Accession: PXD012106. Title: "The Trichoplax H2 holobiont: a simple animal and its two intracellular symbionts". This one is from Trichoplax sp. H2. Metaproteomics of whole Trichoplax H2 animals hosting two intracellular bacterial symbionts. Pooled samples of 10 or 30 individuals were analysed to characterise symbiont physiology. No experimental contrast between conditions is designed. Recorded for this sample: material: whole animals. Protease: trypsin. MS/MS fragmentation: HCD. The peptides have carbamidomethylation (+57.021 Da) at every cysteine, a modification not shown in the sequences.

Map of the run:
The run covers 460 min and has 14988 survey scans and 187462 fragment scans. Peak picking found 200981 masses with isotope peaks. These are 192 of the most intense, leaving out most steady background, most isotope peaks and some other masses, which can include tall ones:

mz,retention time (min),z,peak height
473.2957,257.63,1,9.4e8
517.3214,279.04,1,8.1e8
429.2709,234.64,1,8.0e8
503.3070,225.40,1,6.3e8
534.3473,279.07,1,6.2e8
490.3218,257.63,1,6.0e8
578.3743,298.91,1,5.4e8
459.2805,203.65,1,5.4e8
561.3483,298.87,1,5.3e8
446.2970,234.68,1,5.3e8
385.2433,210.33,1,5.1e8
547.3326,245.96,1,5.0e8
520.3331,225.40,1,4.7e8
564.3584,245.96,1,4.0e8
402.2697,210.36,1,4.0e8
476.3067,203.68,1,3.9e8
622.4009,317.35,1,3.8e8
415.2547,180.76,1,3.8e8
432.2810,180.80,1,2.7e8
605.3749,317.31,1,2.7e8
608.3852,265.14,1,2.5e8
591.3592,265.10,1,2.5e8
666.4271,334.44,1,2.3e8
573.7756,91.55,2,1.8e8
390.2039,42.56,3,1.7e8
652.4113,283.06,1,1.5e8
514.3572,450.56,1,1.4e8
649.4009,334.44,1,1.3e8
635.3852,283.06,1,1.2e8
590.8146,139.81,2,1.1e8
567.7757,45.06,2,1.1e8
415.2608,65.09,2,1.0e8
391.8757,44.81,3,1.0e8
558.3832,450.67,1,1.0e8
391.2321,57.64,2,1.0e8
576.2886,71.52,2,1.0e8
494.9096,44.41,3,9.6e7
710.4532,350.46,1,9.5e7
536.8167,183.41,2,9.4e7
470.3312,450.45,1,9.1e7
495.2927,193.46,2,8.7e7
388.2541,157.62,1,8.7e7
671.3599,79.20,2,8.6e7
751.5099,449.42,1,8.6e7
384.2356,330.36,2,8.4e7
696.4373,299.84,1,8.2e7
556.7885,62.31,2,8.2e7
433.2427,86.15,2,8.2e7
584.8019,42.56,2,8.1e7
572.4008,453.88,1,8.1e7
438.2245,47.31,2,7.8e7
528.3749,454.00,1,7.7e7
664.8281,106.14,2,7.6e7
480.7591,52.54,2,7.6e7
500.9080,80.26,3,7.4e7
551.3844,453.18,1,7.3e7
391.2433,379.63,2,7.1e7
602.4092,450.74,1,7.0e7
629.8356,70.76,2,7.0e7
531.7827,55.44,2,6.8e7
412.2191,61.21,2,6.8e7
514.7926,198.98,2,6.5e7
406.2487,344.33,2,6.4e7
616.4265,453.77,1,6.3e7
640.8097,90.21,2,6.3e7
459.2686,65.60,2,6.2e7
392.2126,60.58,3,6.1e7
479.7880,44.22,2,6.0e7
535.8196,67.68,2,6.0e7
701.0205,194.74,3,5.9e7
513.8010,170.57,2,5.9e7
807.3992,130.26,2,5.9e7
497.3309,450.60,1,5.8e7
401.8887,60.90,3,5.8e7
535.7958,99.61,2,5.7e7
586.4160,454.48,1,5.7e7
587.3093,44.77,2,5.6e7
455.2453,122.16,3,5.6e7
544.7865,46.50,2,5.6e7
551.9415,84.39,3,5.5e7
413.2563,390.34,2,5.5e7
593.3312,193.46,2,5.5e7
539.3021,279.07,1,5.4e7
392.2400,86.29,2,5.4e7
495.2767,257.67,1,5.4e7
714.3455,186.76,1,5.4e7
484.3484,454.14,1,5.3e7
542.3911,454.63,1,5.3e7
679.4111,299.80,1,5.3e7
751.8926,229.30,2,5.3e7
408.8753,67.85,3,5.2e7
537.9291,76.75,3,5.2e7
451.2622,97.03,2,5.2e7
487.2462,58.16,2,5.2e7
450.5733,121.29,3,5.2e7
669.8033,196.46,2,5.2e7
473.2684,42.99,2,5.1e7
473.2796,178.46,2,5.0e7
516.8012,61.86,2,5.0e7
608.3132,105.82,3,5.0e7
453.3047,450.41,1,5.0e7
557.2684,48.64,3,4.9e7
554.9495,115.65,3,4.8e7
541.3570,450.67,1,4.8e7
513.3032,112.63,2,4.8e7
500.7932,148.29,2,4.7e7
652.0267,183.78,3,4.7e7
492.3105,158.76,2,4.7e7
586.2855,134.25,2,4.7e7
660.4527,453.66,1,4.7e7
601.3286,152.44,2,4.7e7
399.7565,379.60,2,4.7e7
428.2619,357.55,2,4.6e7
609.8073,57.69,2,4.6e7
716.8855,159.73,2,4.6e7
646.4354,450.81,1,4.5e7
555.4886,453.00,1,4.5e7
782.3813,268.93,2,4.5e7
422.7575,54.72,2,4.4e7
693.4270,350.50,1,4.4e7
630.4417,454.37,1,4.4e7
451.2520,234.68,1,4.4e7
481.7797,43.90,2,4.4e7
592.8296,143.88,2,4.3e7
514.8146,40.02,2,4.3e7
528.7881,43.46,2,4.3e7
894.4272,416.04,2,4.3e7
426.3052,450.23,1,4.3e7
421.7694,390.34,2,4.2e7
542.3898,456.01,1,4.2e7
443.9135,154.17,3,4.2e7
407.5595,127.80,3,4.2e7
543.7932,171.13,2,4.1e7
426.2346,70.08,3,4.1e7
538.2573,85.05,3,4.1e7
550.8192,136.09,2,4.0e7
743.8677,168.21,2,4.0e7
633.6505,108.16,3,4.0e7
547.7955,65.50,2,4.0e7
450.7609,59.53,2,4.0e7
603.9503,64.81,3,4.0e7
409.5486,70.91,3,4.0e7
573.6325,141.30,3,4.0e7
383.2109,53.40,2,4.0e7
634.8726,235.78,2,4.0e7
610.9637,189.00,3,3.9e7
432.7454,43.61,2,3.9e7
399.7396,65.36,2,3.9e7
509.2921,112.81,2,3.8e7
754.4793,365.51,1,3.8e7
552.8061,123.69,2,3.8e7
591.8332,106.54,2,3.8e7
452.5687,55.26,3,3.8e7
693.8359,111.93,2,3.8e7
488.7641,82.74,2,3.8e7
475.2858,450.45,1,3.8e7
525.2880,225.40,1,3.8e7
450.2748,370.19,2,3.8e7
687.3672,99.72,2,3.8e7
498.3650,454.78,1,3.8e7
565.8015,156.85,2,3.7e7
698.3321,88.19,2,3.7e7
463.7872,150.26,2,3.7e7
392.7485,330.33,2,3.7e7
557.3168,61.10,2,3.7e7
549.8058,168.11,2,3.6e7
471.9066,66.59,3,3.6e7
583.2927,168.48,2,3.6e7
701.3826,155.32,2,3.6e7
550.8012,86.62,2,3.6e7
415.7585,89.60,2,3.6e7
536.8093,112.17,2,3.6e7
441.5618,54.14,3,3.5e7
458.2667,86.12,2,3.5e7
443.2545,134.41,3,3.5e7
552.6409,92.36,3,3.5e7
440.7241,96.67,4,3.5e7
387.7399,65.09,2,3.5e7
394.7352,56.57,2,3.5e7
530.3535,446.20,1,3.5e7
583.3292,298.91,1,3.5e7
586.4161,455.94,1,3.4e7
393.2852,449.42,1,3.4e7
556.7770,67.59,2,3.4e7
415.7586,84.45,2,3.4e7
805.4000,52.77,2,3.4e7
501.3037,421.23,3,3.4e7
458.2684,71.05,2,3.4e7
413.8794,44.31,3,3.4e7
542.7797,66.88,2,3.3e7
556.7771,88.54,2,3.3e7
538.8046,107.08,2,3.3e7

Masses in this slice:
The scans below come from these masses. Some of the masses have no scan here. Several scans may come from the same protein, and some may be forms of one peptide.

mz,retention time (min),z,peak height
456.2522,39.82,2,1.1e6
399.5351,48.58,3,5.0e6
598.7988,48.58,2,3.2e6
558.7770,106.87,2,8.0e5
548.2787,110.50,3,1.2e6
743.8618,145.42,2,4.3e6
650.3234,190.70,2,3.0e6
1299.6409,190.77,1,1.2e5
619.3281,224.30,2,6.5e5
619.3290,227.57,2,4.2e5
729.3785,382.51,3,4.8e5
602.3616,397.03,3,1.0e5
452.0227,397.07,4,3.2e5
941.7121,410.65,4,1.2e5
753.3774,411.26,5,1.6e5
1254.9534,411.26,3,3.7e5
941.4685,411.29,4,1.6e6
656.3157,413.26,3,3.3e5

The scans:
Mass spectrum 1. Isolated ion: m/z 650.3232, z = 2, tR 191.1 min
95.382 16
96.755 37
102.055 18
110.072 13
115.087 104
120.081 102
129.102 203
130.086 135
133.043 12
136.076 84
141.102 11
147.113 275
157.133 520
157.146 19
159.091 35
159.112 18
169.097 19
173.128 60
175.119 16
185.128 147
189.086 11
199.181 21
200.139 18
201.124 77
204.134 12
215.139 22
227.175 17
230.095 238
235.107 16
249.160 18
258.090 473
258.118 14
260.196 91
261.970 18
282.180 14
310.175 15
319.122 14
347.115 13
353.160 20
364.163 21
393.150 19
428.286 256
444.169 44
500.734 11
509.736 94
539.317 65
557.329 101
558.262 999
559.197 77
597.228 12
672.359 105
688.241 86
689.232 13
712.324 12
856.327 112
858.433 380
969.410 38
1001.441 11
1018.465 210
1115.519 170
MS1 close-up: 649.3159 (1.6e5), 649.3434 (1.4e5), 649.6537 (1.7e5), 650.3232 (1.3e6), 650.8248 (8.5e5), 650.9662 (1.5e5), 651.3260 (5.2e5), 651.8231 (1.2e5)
Putative IDs:
1. ALPCWDEPAIK: 0.99
Source protein: Aminopeptidase (TRIADDRAFT_22803, B3RRX5, Trichoplax adhaerens)
Ions assigned: 558.262 (y9^2+); 157.133 (a2); 258.090 (int PC); 858.433 (y7); 147.113 (y1); 428.286 (y4); 230.095 (int PC-28); 1018.465 (y8); 129.102 (y1-18); 1115.519 (y9); 185.128 (b2); 130.086 (y1-17); 672.359 (y6); 557.329 (y5); 509.736 (y8^2+); 260.196 (y2); 688.241 (int PCWDE); 559.197 (int PCWD); 539.317 (y5-18); 444.169 (int PCW); 969.410 (b8); 159.091 (Imm-W); 169.097 (int PA); 102.055 (Imm-E); 319.122 (int CW-28); 282.180 (b3); 347.115 (int CW); 133.043 (Imm-C(cam)); 1001.441 (y8-17); 141.102 (int PA-28); 500.734 (y8-18^2+)

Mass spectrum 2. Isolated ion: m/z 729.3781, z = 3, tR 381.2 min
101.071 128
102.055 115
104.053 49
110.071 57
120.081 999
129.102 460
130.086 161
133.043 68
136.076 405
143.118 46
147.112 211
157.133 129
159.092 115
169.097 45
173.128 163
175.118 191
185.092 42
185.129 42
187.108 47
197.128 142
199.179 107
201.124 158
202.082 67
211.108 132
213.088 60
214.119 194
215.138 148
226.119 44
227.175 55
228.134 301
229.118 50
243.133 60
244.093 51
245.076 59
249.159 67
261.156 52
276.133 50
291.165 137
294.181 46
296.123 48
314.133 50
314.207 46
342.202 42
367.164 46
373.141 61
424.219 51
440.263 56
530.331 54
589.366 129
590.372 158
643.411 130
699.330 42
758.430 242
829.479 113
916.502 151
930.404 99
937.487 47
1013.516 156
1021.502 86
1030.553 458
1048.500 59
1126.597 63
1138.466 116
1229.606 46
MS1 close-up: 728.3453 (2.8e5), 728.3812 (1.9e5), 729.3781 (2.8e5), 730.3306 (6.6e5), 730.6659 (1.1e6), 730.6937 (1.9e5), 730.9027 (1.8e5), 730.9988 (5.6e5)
Putative IDs:
1. VNEETDEILINSADIEILR: 0.99
Source protein: Aminopeptidase (TRIADDRAFT_22803, B3RRX5, Trichoplax adhaerens)
Ions assigned: 1030.553 (y9); 758.430 (y6); 214.119 (b2); 175.118 (y1); 1013.516 (y9-17); 916.502 (y8); 643.411 (y5); 102.055 (Imm-E); 829.479 (y7); 930.404 (b8); 1126.597 (y10-17); 530.331 (y4)

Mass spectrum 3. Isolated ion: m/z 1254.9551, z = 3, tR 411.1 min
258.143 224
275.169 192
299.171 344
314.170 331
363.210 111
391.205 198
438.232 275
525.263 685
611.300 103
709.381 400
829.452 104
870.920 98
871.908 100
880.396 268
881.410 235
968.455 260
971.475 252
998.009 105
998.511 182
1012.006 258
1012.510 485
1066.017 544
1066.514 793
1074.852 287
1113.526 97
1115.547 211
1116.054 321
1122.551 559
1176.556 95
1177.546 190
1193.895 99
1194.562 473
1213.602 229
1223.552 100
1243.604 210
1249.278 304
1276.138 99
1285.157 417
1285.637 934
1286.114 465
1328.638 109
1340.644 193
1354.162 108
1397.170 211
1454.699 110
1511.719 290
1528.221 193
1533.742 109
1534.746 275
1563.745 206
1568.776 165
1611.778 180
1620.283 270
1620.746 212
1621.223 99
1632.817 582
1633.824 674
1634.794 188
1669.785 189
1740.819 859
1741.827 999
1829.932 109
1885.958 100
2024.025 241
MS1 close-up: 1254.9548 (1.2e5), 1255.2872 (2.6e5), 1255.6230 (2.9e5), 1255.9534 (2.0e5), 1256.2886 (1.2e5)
Putative IDs:
1. ALELDSLNNSHPIEVPVGHPSEVDEIFDAISYQK: 0.90
Source protein: Aminopeptidase (TRIADDRAFT_22803, B3RRX5, Trichoplax adhaerens)
Ions assigned: 1741.827 (y15 isotope); 1740.819 (y15); 1066.514 (y19^2+ isotope); 525.263 (y4); 1633.824 (b15 isotope); 1632.817 (b15); 1066.017 (y19^2+); 1012.510 (b19^2+ isotope); 1194.562 (b11); 1285.157 (y23^2+); 709.381 (y6); 314.170 (b3); 1116.054 (y20^2+ isotope); 1249.278 (p-17^3+); 438.232 (y3); 1012.006 (b19^2+); 971.475 (y8); 1213.602 (y10); 258.143 (y2-17); 1115.547 (y20^2+); 1397.170 (y25^2+); 391.205 (int PVGH); 275.169 (y2); 1177.546 (b11-17); 1533.742 (b14); 1328.638 (y11); 611.300 (b6-18); 1885.958 (b18); 1276.138 (y23-18^2+); 870.920 (y15^2+); 1176.556 (b11-18)

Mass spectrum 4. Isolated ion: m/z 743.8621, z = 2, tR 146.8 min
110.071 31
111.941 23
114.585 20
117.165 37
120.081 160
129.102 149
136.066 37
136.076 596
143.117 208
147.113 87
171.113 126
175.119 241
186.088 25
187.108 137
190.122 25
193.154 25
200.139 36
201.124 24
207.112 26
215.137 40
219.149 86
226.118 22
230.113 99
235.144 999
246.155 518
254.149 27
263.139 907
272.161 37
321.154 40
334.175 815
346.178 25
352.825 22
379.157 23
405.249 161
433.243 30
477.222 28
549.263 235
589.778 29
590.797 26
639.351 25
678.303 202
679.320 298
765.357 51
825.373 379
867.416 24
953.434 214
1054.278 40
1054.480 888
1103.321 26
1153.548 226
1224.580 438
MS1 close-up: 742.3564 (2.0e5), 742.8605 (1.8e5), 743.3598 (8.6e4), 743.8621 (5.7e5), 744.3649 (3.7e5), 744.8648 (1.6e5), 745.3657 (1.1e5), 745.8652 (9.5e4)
Putative IDs:
1. YVAVTQFESTDAR: 0.99
Source protein: Aminopeptidase (TRIADDRAFT_22803, B3RRX5, Trichoplax adhaerens)
Ions assigned: 235.144 (a2); 263.139 (b2); 1054.480 (y9); 334.175 (b3); 136.076 (Imm-Y); 246.155 (y2); 1224.580 (y11); 825.373 (y7); 175.119 (y1); 549.263 (y5); 1153.548 (y10); 953.434 (y8); 143.117 (int VA-28); 678.303 (y6); 405.249 (a4); 120.081 (Imm-F); 171.113 (int VA); 230.113 (int TQ); 272.161 (int AVT); 433.243 (b4); 477.222 (y8^2+); 254.149 (int AVT-18); 201.124 (int VT)

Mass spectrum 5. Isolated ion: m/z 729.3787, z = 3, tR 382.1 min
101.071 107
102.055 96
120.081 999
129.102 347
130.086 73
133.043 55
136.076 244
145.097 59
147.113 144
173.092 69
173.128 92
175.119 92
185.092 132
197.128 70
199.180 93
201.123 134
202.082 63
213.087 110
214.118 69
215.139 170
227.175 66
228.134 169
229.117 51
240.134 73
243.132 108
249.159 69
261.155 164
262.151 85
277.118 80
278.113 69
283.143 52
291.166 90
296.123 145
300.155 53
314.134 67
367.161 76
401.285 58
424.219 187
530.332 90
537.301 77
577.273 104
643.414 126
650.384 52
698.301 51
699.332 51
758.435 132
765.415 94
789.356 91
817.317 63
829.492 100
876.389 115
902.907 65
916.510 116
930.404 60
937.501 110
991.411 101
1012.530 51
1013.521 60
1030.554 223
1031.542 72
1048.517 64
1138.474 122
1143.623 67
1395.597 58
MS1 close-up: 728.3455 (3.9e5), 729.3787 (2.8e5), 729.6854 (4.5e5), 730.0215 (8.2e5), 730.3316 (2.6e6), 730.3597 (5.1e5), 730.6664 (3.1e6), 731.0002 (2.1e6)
Same precursor as scan 2. The peaks in common include scan 2's b8, y1, y4, y5, y6, y7, y8 and y9.
Putative IDs:
1. VNEETDEILINSADIEILR: 0.99
Source protein: Aminopeptidase (TRIADDRAFT_22803, B3RRX5, Trichoplax adhaerens)
Ions assigned: 1030.554 (y9); 758.435 (y6); 643.414 (y5); 916.510 (y8); 829.492 (y7); 102.055 (Imm-E); 175.119 (y1); 530.332 (y4); 214.118 (b2); 1143.623 (y10); 817.317 (b7); 930.404 (b8); 1013.521 (y9-17); 401.285 (y3); 1012.530 (y9-18)
Probable second peptide in the scan: EILNNDFQFETADLLYNK, 3+, precursor 729.69. Ions: 147.113 (y1); 243.132 (b2); 261.155 (y2); 424.219 (y3); 537.301 (y4); 650.384 (y5); 699.332 (b6); 765.415 (y6); 937.501 (y8)

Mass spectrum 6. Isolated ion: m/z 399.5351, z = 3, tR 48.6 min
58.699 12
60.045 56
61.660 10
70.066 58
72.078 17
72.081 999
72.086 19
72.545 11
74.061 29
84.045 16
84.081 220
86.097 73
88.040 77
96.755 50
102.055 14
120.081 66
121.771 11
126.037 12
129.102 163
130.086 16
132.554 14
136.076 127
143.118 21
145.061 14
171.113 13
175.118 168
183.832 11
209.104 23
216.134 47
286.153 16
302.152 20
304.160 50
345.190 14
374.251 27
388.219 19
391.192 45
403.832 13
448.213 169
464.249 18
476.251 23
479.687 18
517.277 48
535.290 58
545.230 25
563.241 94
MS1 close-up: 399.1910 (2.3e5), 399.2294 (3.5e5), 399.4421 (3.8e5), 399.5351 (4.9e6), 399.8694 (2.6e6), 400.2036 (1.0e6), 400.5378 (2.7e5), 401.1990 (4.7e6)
Putative IDs:
1. SKFTAVDGSER: 0.99
Source protein: Aminopeptidase (TRIADDRAFT_22803, B3RRX5, Trichoplax adhaerens)
Ions assigned: 72.081 (Imm-V); 84.081 (Imm-K-17); 448.213 (y4); 175.118 (y1); 563.241 (y5); 88.040 (Imm-D); 120.081 (Imm-F); 535.290 (b5); 60.045 (a1); 304.160 (y2); 517.277 (b5-18); 216.134 (b2); 391.192 (y3); 74.061 (Imm-T); 545.230 (y5-18); 143.118 (int AV-28); 464.249 (b4); 286.153 (y2-18); 84.045 (Imm-E-18); 345.190 (b3-18); 145.061 (int GS); 102.055 (Imm-E); 171.113 (int AV)

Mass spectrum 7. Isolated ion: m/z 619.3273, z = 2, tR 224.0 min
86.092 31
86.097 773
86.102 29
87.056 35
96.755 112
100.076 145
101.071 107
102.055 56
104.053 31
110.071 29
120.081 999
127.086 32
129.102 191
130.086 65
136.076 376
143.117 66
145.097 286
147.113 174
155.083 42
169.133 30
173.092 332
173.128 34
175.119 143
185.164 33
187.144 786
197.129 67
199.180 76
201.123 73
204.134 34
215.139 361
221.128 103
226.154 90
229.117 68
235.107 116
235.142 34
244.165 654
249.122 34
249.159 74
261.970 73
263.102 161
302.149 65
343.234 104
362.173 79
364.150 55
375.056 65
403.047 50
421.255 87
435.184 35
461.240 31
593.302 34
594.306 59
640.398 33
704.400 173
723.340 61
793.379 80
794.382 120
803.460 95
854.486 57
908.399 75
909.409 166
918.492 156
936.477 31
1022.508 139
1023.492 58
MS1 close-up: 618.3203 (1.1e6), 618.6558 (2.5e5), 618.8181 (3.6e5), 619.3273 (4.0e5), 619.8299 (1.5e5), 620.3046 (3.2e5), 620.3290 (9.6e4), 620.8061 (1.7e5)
Putative IDs:
1. ATFDVTM[Oxidation]IVPK: 0.99
Source protein: Aminopeptidase (TRIADDRAFT_22803, B3RRX5, Trichoplax adhaerens)
Ions assigned: 120.081 (Imm-F); 86.097 (Imm-L/I); 244.165 (y2); 173.092 (b2); 145.097 (a2); 129.102 (y1-18); 147.113 (y1); 704.400 (y6); 263.102 (int FD); 918.492 (y8); 235.107 (int FD-28); 343.234 (y3); 221.128 (int TF-28); 803.460 (y7); 226.154 (y2-18); 362.173 (int FDV); 201.123 (int VT); 197.129 (int VP); 302.149 (b3-18); 130.086 (y1-17); 364.150 (int TFD); 155.083 (b2-18); 435.184 (b4); 249.122 (int TF); 173.128 (int VT-28); 640.398 (y6-64); 104.053 (Imm-M); 461.240 (int VTM[Oxidation]I); 169.133 (int VP-28)

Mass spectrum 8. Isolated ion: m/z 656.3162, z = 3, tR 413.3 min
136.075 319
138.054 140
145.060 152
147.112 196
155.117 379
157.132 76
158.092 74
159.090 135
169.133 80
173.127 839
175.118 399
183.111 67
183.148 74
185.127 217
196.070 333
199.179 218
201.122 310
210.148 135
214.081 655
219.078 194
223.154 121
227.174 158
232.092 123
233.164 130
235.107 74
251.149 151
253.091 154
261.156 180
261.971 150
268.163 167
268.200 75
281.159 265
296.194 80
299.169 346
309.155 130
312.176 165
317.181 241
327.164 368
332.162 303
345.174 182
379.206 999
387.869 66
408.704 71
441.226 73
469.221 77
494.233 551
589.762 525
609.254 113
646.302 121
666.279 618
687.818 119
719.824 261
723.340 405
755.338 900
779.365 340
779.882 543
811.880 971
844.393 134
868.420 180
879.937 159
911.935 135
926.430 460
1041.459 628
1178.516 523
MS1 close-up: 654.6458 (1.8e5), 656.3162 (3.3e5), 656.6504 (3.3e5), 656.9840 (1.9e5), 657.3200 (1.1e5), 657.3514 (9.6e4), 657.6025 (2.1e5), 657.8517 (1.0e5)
Putative IDs:
1. GSSIIAM[Oxidation]LHDFLGDDGFR: 0.99
Source protein: Aminopeptidase (TRIADDRAFT_22803, B3RRX5, Trichoplax adhaerens)
Ions assigned: 379.206 (y3); 811.880 (y14^2+); 755.338 (y13^2+); 173.127 (int SI-28); 214.081 (b3-18); 1041.459 (y9); 666.279 (y6); 494.233 (y4); 779.882 (y14-64^2+); 589.762 (y10^2+); 1178.516 (y10); 926.430 (y8); 723.340 (y13-64^2+); 175.118 (y1); 327.164 (b4-18); 779.365 (y7); 201.122 (int SI); 332.162 (int IAM[Oxidation]); 719.824 (y12^2+); 317.181 (a4); 199.179 (int II-28); 185.127 (int IA); 219.078 (int AM[Oxidation]); 345.174 (b4); 261.156 (int FL); 868.420 (y15^2+); 879.937 (y16-64^2+); 227.174 (int II); 253.091 (int HD); 145.060 (b2); 251.149 (int LH); 911.935 (y16^2+); 233.164 (int FL-28); 232.092 (b3); 223.154 (int LH-28); 646.302 (y11^2+); 687.818 (y12-64^2+); 609.254 (y5); 469.221 (int AM[Oxidation]LH); 157.132 (int IA-28); 158.092 (y1-17); 183.111 (int SI-18)

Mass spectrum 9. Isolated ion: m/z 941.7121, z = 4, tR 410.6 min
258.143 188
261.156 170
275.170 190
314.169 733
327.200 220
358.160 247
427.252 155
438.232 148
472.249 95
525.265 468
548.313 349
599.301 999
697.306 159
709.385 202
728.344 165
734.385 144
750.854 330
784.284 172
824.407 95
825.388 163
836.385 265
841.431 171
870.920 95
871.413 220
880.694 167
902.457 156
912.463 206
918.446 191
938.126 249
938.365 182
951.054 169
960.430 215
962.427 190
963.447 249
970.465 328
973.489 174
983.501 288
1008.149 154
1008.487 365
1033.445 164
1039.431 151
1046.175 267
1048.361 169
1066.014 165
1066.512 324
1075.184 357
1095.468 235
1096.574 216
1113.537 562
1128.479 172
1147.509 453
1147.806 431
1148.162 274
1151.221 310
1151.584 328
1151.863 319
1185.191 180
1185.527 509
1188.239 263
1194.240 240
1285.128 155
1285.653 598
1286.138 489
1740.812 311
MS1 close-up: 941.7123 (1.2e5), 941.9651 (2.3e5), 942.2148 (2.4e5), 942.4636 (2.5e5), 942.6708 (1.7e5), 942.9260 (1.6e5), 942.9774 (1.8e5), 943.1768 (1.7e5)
Putative IDs:
1. ALELDSLNN[Deamidated]SHPIEVPVGHPSEVDEIFDAISYQK: 0.40
2. ALELDSLN[Deamidated]NSHPIEVPVGHPSEVDEIFDAISYQK: 0.35
3. ALELDSLNNSHPIEVPVGHPSEVDEIFDAISYQK via the M+1 peak: 0.05
Source protein: Aminopeptidase (TRIADDRAFT_22803, B3RRX5, Trichoplax adhaerens)
Ions assigned for the leading candidate: 314.169 (b3); 525.265 (y4); 1008.487 (y18-18^2+); 1066.512 (y19^2+ isotope); 1740.812 (y15); 358.160 (int ELD); 709.385 (y6); 275.170 (y2); 258.143 (y2-17); 1066.014 (y19^2+); 427.252 (b4); 1285.128 (y23^2+); 1008.149 (y27^3+); 438.232 (y3); 870.920 (y15^2+); 824.407 (y7)

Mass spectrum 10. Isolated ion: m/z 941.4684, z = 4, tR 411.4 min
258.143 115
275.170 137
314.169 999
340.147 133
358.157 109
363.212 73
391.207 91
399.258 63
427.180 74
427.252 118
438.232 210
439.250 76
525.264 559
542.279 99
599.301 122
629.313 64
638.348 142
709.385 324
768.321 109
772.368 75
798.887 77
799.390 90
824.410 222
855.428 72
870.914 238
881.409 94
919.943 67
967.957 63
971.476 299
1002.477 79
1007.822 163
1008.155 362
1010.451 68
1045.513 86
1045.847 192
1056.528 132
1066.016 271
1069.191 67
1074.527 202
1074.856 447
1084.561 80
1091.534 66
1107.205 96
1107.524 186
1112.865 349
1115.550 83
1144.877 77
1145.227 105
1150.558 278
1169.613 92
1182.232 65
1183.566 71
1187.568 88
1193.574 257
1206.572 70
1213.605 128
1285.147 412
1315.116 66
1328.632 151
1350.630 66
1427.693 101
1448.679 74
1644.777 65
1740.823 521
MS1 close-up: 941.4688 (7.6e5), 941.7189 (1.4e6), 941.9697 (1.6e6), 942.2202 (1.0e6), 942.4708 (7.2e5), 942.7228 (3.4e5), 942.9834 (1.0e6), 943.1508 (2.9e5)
Same neutral mass as scan 3, at another charge and at about the same time. The peaks in common include that scan's y8, y10, y11, y15, y15^2+, y19^2+, y20^2+ and y23^2+.
Putative IDs:
1. ALELDSLNNSHPIEVPVGHPSEVDEIFDAISYQK: 0.99
Source protein: Aminopeptidase (TRIADDRAFT_22803, B3RRX5, Trichoplax adhaerens)
Ions assigned: 314.169 (b3); 525.264 (y4); 1740.823 (y15); 1074.856 (y29^3+ isotope); 1285.147 (y23^2+); 1008.155 (y27^3+ isotope); 1112.865 (y30^3+); 709.385 (y6); 971.476 (y8); 1150.558 (y31^3+); 1066.016 (y19^2+); 1193.574 (y32^3+); 870.914 (y15^2+); 824.410 (y7); 438.232 (y3); 1074.527 (y29^3+); 1045.847 (y28^3+ isotope); 1007.822 (y27^3+); 1328.632 (y11); 638.348 (y5); 275.170 (y2); 340.147 (int ELD-18); 1213.605 (y10); 427.252 (b4); 258.143 (y2-17); 358.157 (int ELD); 1427.693 (y12); 542.279 (b5); 391.207 (int PVGH); 1045.513 (y28^3+); 1115.550 (y20^2+); 1084.561 (y9); 439.250 (int PIEV); 629.313 (b6); 967.957 (y17^2+); 399.258 (a4)

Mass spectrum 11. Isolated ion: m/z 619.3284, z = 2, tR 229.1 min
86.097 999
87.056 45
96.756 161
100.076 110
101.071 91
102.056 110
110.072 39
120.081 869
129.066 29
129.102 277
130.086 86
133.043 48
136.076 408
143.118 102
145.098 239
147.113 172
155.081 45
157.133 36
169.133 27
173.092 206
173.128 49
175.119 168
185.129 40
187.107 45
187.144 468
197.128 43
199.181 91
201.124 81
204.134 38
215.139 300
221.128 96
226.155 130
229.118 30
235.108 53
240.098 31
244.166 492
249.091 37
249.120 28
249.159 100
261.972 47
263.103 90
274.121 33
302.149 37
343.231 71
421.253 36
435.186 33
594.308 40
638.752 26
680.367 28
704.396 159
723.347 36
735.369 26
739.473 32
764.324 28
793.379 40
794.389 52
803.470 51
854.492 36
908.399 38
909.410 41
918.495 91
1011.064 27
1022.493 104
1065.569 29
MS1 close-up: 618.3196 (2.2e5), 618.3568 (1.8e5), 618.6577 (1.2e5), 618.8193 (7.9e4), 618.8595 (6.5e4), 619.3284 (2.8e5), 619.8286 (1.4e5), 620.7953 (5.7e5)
The same precursor as scan 7, but 5 min later. Recurring here: that scan's b2, b4, y1, y2, y3, y6, y7 and y8.
Putative IDs:
1. ATFDVTM[Oxidation]IVPK: 0.99
Source protein: Aminopeptidase (TRIADDRAFT_22803, B3RRX5, Trichoplax adhaerens)
Ions assigned: 86.097 (Imm-L/I); 120.081 (Imm-F); 244.166 (y2); 129.102 (y1-18); 145.098 (a2); 173.092 (b2); 147.113 (y1); 704.396 (y6); 226.155 (y2-18); 918.495 (y8); 263.103 (int FD); 130.086 (y1-17); 201.124 (int VT); 343.231 (y3); 235.108 (int FD-28); 803.470 (y7); 173.128 (int VT-28); 155.081 (b2-18); 197.128 (int VP); 302.149 (b3-18); 249.091 (int TM[Oxidation]); 435.186 (b4); 739.473 (y7-64); 1065.569 (y9); 764.324 (b7-18); 169.133 (int VP-28)

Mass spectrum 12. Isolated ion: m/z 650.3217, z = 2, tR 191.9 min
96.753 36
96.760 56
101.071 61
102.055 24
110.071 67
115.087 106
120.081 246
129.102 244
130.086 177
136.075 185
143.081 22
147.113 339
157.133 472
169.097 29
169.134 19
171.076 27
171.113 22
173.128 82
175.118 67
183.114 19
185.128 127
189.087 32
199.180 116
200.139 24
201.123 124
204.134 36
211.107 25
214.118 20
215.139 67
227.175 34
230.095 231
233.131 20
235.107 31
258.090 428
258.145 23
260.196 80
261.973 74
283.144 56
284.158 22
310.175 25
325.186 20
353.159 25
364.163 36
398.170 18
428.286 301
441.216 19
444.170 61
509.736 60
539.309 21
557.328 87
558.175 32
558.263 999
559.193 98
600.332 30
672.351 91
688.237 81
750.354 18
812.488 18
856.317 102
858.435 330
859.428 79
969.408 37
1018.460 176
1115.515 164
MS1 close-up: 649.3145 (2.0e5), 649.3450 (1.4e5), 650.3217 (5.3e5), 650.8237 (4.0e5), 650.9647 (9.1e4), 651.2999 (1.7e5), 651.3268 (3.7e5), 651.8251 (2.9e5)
The same precursor as scan 1. Shared peaks include that scan's y4, y5, y6, y7, y8, y8^2+, y9 and y9^2+.
Putative IDs:
1. ALPCWDEPAIK: 0.99
Source protein: Aminopeptidase (TRIADDRAFT_22803, B3RRX5, Trichoplax adhaerens)
Ions assigned: 558.263 (y9^2+); 157.133 (a2); 258.090 (int PC); 147.113 (y1); 858.435 (y7); 428.286 (y4); 129.102 (y1-18); 230.095 (int PC-28); 130.086 (y1-17); 1018.460 (y8); 1115.515 (y9); 185.128 (b2); 559.193 (int PCWD); 672.351 (y6); 557.328 (y5); 688.237 (int PCWDE); 260.196 (y2); 444.170 (int PCW); 509.736 (y8^2+); 969.408 (b8); 169.097 (int PA); 102.055 (Imm-E)

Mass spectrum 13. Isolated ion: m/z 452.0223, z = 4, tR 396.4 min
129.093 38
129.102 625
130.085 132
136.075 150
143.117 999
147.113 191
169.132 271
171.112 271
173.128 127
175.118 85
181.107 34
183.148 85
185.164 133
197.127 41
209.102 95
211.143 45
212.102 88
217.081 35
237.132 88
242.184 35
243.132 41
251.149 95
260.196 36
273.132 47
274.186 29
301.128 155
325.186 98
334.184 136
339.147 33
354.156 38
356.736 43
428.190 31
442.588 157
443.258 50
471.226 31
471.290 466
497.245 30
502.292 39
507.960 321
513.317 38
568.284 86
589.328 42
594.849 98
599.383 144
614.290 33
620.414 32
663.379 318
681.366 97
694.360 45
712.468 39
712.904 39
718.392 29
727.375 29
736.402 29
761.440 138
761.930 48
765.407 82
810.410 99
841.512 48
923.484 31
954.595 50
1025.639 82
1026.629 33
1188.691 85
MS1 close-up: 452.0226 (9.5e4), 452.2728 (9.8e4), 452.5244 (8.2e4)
Putative IDs:
1. AVIPVHYALEIKPNLK: 0.99
Source protein: Aminopeptidase (TRIADDRAFT_22803, B3RRX5, Trichoplax adhaerens)
Ions assigned: 143.117 (a2); 129.102 (y1-18); 471.290 (y4); 507.960 (y13^3+); 663.379 (y11^2+); 169.132 (int PV-28); 171.112 (b2); 147.113 (y1); 442.588 (y11^3+); 301.128 (int HY); 136.075 (Imm-Y); 599.383 (y5); 761.440 (y13^2+); 334.184 (int PVH); 130.085 (y1-17); 594.849 (y10^2+); 325.186 (int PNL); 681.366 (int PVHYAL); 212.102 (int PN); 237.132 (int VH); 568.284 (int PVHYA); 1188.691 (y10); 183.148 (int IP-28); 1025.639 (y9); 954.595 (y8); 841.512 (y7); 273.132 (int HY-28); 211.143 (int IP); 356.736 (y6^2+); 243.132 (int LE); 197.127 (int PV); 712.904 (y12^2+); 712.468 (y6); 513.317 (y9^2+); 260.196 (y2); 242.184 (y2-18); 497.245 (int PVHY)

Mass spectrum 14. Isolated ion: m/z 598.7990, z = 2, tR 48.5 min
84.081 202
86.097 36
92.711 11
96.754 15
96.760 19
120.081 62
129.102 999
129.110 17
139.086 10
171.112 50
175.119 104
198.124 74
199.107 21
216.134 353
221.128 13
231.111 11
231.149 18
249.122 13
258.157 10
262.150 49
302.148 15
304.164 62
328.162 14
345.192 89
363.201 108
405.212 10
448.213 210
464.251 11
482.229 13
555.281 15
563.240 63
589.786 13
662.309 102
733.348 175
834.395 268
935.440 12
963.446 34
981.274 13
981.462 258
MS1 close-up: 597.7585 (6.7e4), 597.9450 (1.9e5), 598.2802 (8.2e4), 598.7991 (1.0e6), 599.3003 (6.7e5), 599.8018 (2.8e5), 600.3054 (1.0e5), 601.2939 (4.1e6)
The same neutral mass as scan 6, in a different charge state and at about the same time. Shared peaks include scan 6's b2, b4, y1, y2, y4 and y5.
Putative IDs:
1. SKFTAVDGSER: 0.99
Source protein: Aminopeptidase (TRIADDRAFT_22803, B3RRX5, Trichoplax adhaerens)
Ions assigned: 216.134 (b2); 834.395 (y8); 981.462 (y9); 448.213 (y4); 84.081 (Imm-K-17); 733.348 (y7); 363.201 (b3); 175.119 (y1); 662.309 (y6); 345.192 (b3-18); 198.124 (b2-18); 563.240 (y5); 304.164 (y2); 120.081 (Imm-F); 171.112 (int AV); 963.446 (y9-18); 199.107 (b2-17); 555.281 (y10^2+); 482.229 (y9-18^2+); 221.128 (int FT-28); 249.122 (int FT); 589.786 (p-18^2+); 231.111 (int FT-18); 464.251 (b4)

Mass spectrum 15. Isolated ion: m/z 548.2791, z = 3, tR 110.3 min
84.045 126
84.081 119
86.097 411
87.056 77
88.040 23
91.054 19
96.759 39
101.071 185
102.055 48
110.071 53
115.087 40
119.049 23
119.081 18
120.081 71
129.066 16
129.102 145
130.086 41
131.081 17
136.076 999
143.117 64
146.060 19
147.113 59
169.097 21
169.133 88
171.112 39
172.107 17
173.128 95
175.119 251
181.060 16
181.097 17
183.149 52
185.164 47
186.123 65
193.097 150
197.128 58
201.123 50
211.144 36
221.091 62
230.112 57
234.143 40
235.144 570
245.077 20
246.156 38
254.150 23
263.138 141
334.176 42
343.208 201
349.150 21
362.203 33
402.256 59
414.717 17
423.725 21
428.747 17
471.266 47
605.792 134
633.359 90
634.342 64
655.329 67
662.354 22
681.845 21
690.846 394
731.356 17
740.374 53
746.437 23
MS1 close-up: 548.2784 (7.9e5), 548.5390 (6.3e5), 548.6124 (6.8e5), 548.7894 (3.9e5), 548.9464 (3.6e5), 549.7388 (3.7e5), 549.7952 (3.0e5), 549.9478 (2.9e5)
Against scan 4, this peptide measures about 156.11 Da heavier. Recurring here: that scan's b2, b3 and y1. Shifted by that mass: that scan's y2 to 402.256 (y3 here).
Putative IDs:
1. YVAVTQFESTDARR: 0.99
Source protein: Aminopeptidase (TRIADDRAFT_22803, B3RRX5, Trichoplax adhaerens)
Ions assigned: 136.076 (Imm-Y); 235.144 (a2); 690.846 (y12^2+); 175.119 (y1); 101.071 (Imm-Q); 263.138 (b2); 605.792 (y10^2+); 84.045 (Imm-E-18); 173.128 (int VT-28); 120.081 (Imm-F); 655.329 (y11^2+); 143.117 (int VA-28); 402.256 (y3); 230.112 (int TQ); 740.374 (y13^2+); 201.123 (int VT); 102.055 (Imm-E); 334.176 (b3); 171.112 (int VA); 88.040 (Imm-D); 662.354 (b6); 681.845 (y12-18^2+)

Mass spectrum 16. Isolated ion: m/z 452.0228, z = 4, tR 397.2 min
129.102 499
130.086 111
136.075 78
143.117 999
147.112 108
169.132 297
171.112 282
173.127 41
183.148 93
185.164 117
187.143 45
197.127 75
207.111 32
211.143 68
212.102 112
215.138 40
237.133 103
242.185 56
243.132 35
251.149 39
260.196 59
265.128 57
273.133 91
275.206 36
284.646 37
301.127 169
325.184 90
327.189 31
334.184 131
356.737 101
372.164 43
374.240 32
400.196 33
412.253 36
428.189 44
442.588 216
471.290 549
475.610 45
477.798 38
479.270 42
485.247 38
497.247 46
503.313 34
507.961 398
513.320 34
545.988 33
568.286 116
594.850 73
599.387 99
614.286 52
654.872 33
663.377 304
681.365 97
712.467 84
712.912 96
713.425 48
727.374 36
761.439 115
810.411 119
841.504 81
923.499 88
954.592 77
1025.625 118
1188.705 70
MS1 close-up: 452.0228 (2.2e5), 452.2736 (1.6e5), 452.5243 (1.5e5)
Same precursor as scan 13. Recurring here: that scan's y9, y9^2+, y10^2+, y11^2+, y11^3+, y12^2+, y13^2+ and y13^3+.
Putative IDs:
1. AVIPVHYALEIKPNLK: 0.99
Source protein: Aminopeptidase (TRIADDRAFT_22803, B3RRX5, Trichoplax adhaerens)
Ions assigned: 143.117 (a2); 471.290 (y4); 129.102 (y1-18); 507.961 (y13^3+); 663.377 (y11^2+); 169.132 (int PV-28); 171.112 (b2); 442.588 (y11^3+); 301.127 (int HY); 334.184 (int PVH); 1025.625 (y9); 568.286 (int PVHYA); 761.439 (y13^2+); 212.102 (int PN); 130.086 (y1-17); 147.112 (y1); 237.133 (int VH); 356.737 (y6^2+); 599.387 (y5); 681.365 (int PVHYAL); 712.912 (y12^2+); 183.148 (int IP-28); 273.133 (int HY-28); 325.184 (int PNL); 712.467 (y6); 841.504 (y7); 136.075 (Imm-Y); 954.592 (y8); 197.127 (int PV); 594.850 (y10^2+); 211.143 (int IP); 260.196 (y2); 242.185 (y2-18); 497.247 (int PVHY); 475.610 (y12^3+); 372.164 (int HYA); 215.138 (int LE-28); 477.798 (y8^2+); 485.247 (int HYAL); 412.253 (y7-18^2+); 243.132 (int LE); 513.320 (y9^2+); 400.196 (int VHY); 654.872 (y11-17^2+); 374.240 (y3)

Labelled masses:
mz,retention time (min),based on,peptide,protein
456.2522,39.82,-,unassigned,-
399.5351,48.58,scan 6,SKFTAVDGSER,Aminopeptidase (B3RRX5)
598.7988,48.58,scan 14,SKFTAVDGSER,Aminopeptidase (B3RRX5)
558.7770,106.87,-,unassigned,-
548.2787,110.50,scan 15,YVAVTQFESTDARR,Aminopeptidase (B3RRX5)
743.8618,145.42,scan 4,YVAVTQFESTDAR,Aminopeptidase (B3RRX5)
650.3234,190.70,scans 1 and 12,ALPCWDEPAIK,Aminopeptidase (B3RRX5)
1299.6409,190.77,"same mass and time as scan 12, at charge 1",ALPCWDEPAIK,Aminopeptidase (B3RRX5)
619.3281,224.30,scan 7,ATFDVTM[Oxidation]IVPK,Aminopeptidase (B3RRX5)
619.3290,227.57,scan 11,ATFDVTM[Oxidation]IVPK,Aminopeptidase (B3RRX5)
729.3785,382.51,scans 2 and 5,VNEETDEILINSADIEILR,Aminopeptidase (B3RRX5)
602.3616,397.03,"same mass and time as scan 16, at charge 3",AVIPVHYALEIKPNLK,Aminopeptidase (B3RRX5)
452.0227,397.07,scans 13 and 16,AVIPVHYALEIKPNLK,Aminopeptidase (B3RRX5)
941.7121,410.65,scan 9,ALELDSLNN[Deamidated]SHPIEVPVGHPSEVDEIFDAISYQK (modification uncertain),Aminopeptidase (B3RRX5)
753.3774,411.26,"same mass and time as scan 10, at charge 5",ALELDSLNNSHPIEVPVGHPSEVDEIFDAISYQK,Aminopeptidase (B3RRX5)
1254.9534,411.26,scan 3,ALELDSLNNSHPIEVPVGHPSEVDEIFDAISYQK,Aminopeptidase (B3RRX5)
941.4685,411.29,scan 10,ALELDSLNNSHPIEVPVGHPSEVDEIFDAISYQK,Aminopeptidase (B3RRX5)
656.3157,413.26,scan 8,GSSIIAM[Oxidation]LHDFLGDDGFR,Aminopeptidase (B3RRX5)

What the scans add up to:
- Scans 1, 2, 3, 4, 5, 6, 7, 8, 9, 10, 11, 12, 13, 14, 15 and 16: 9 peptides of Aminopeptidase (TRIADDRAFT_22803, B3RRX5, Trichoplax adhaerens). These scans cover residues 15-30, 44-62, 122-168 and 370-421 of its 881 residues.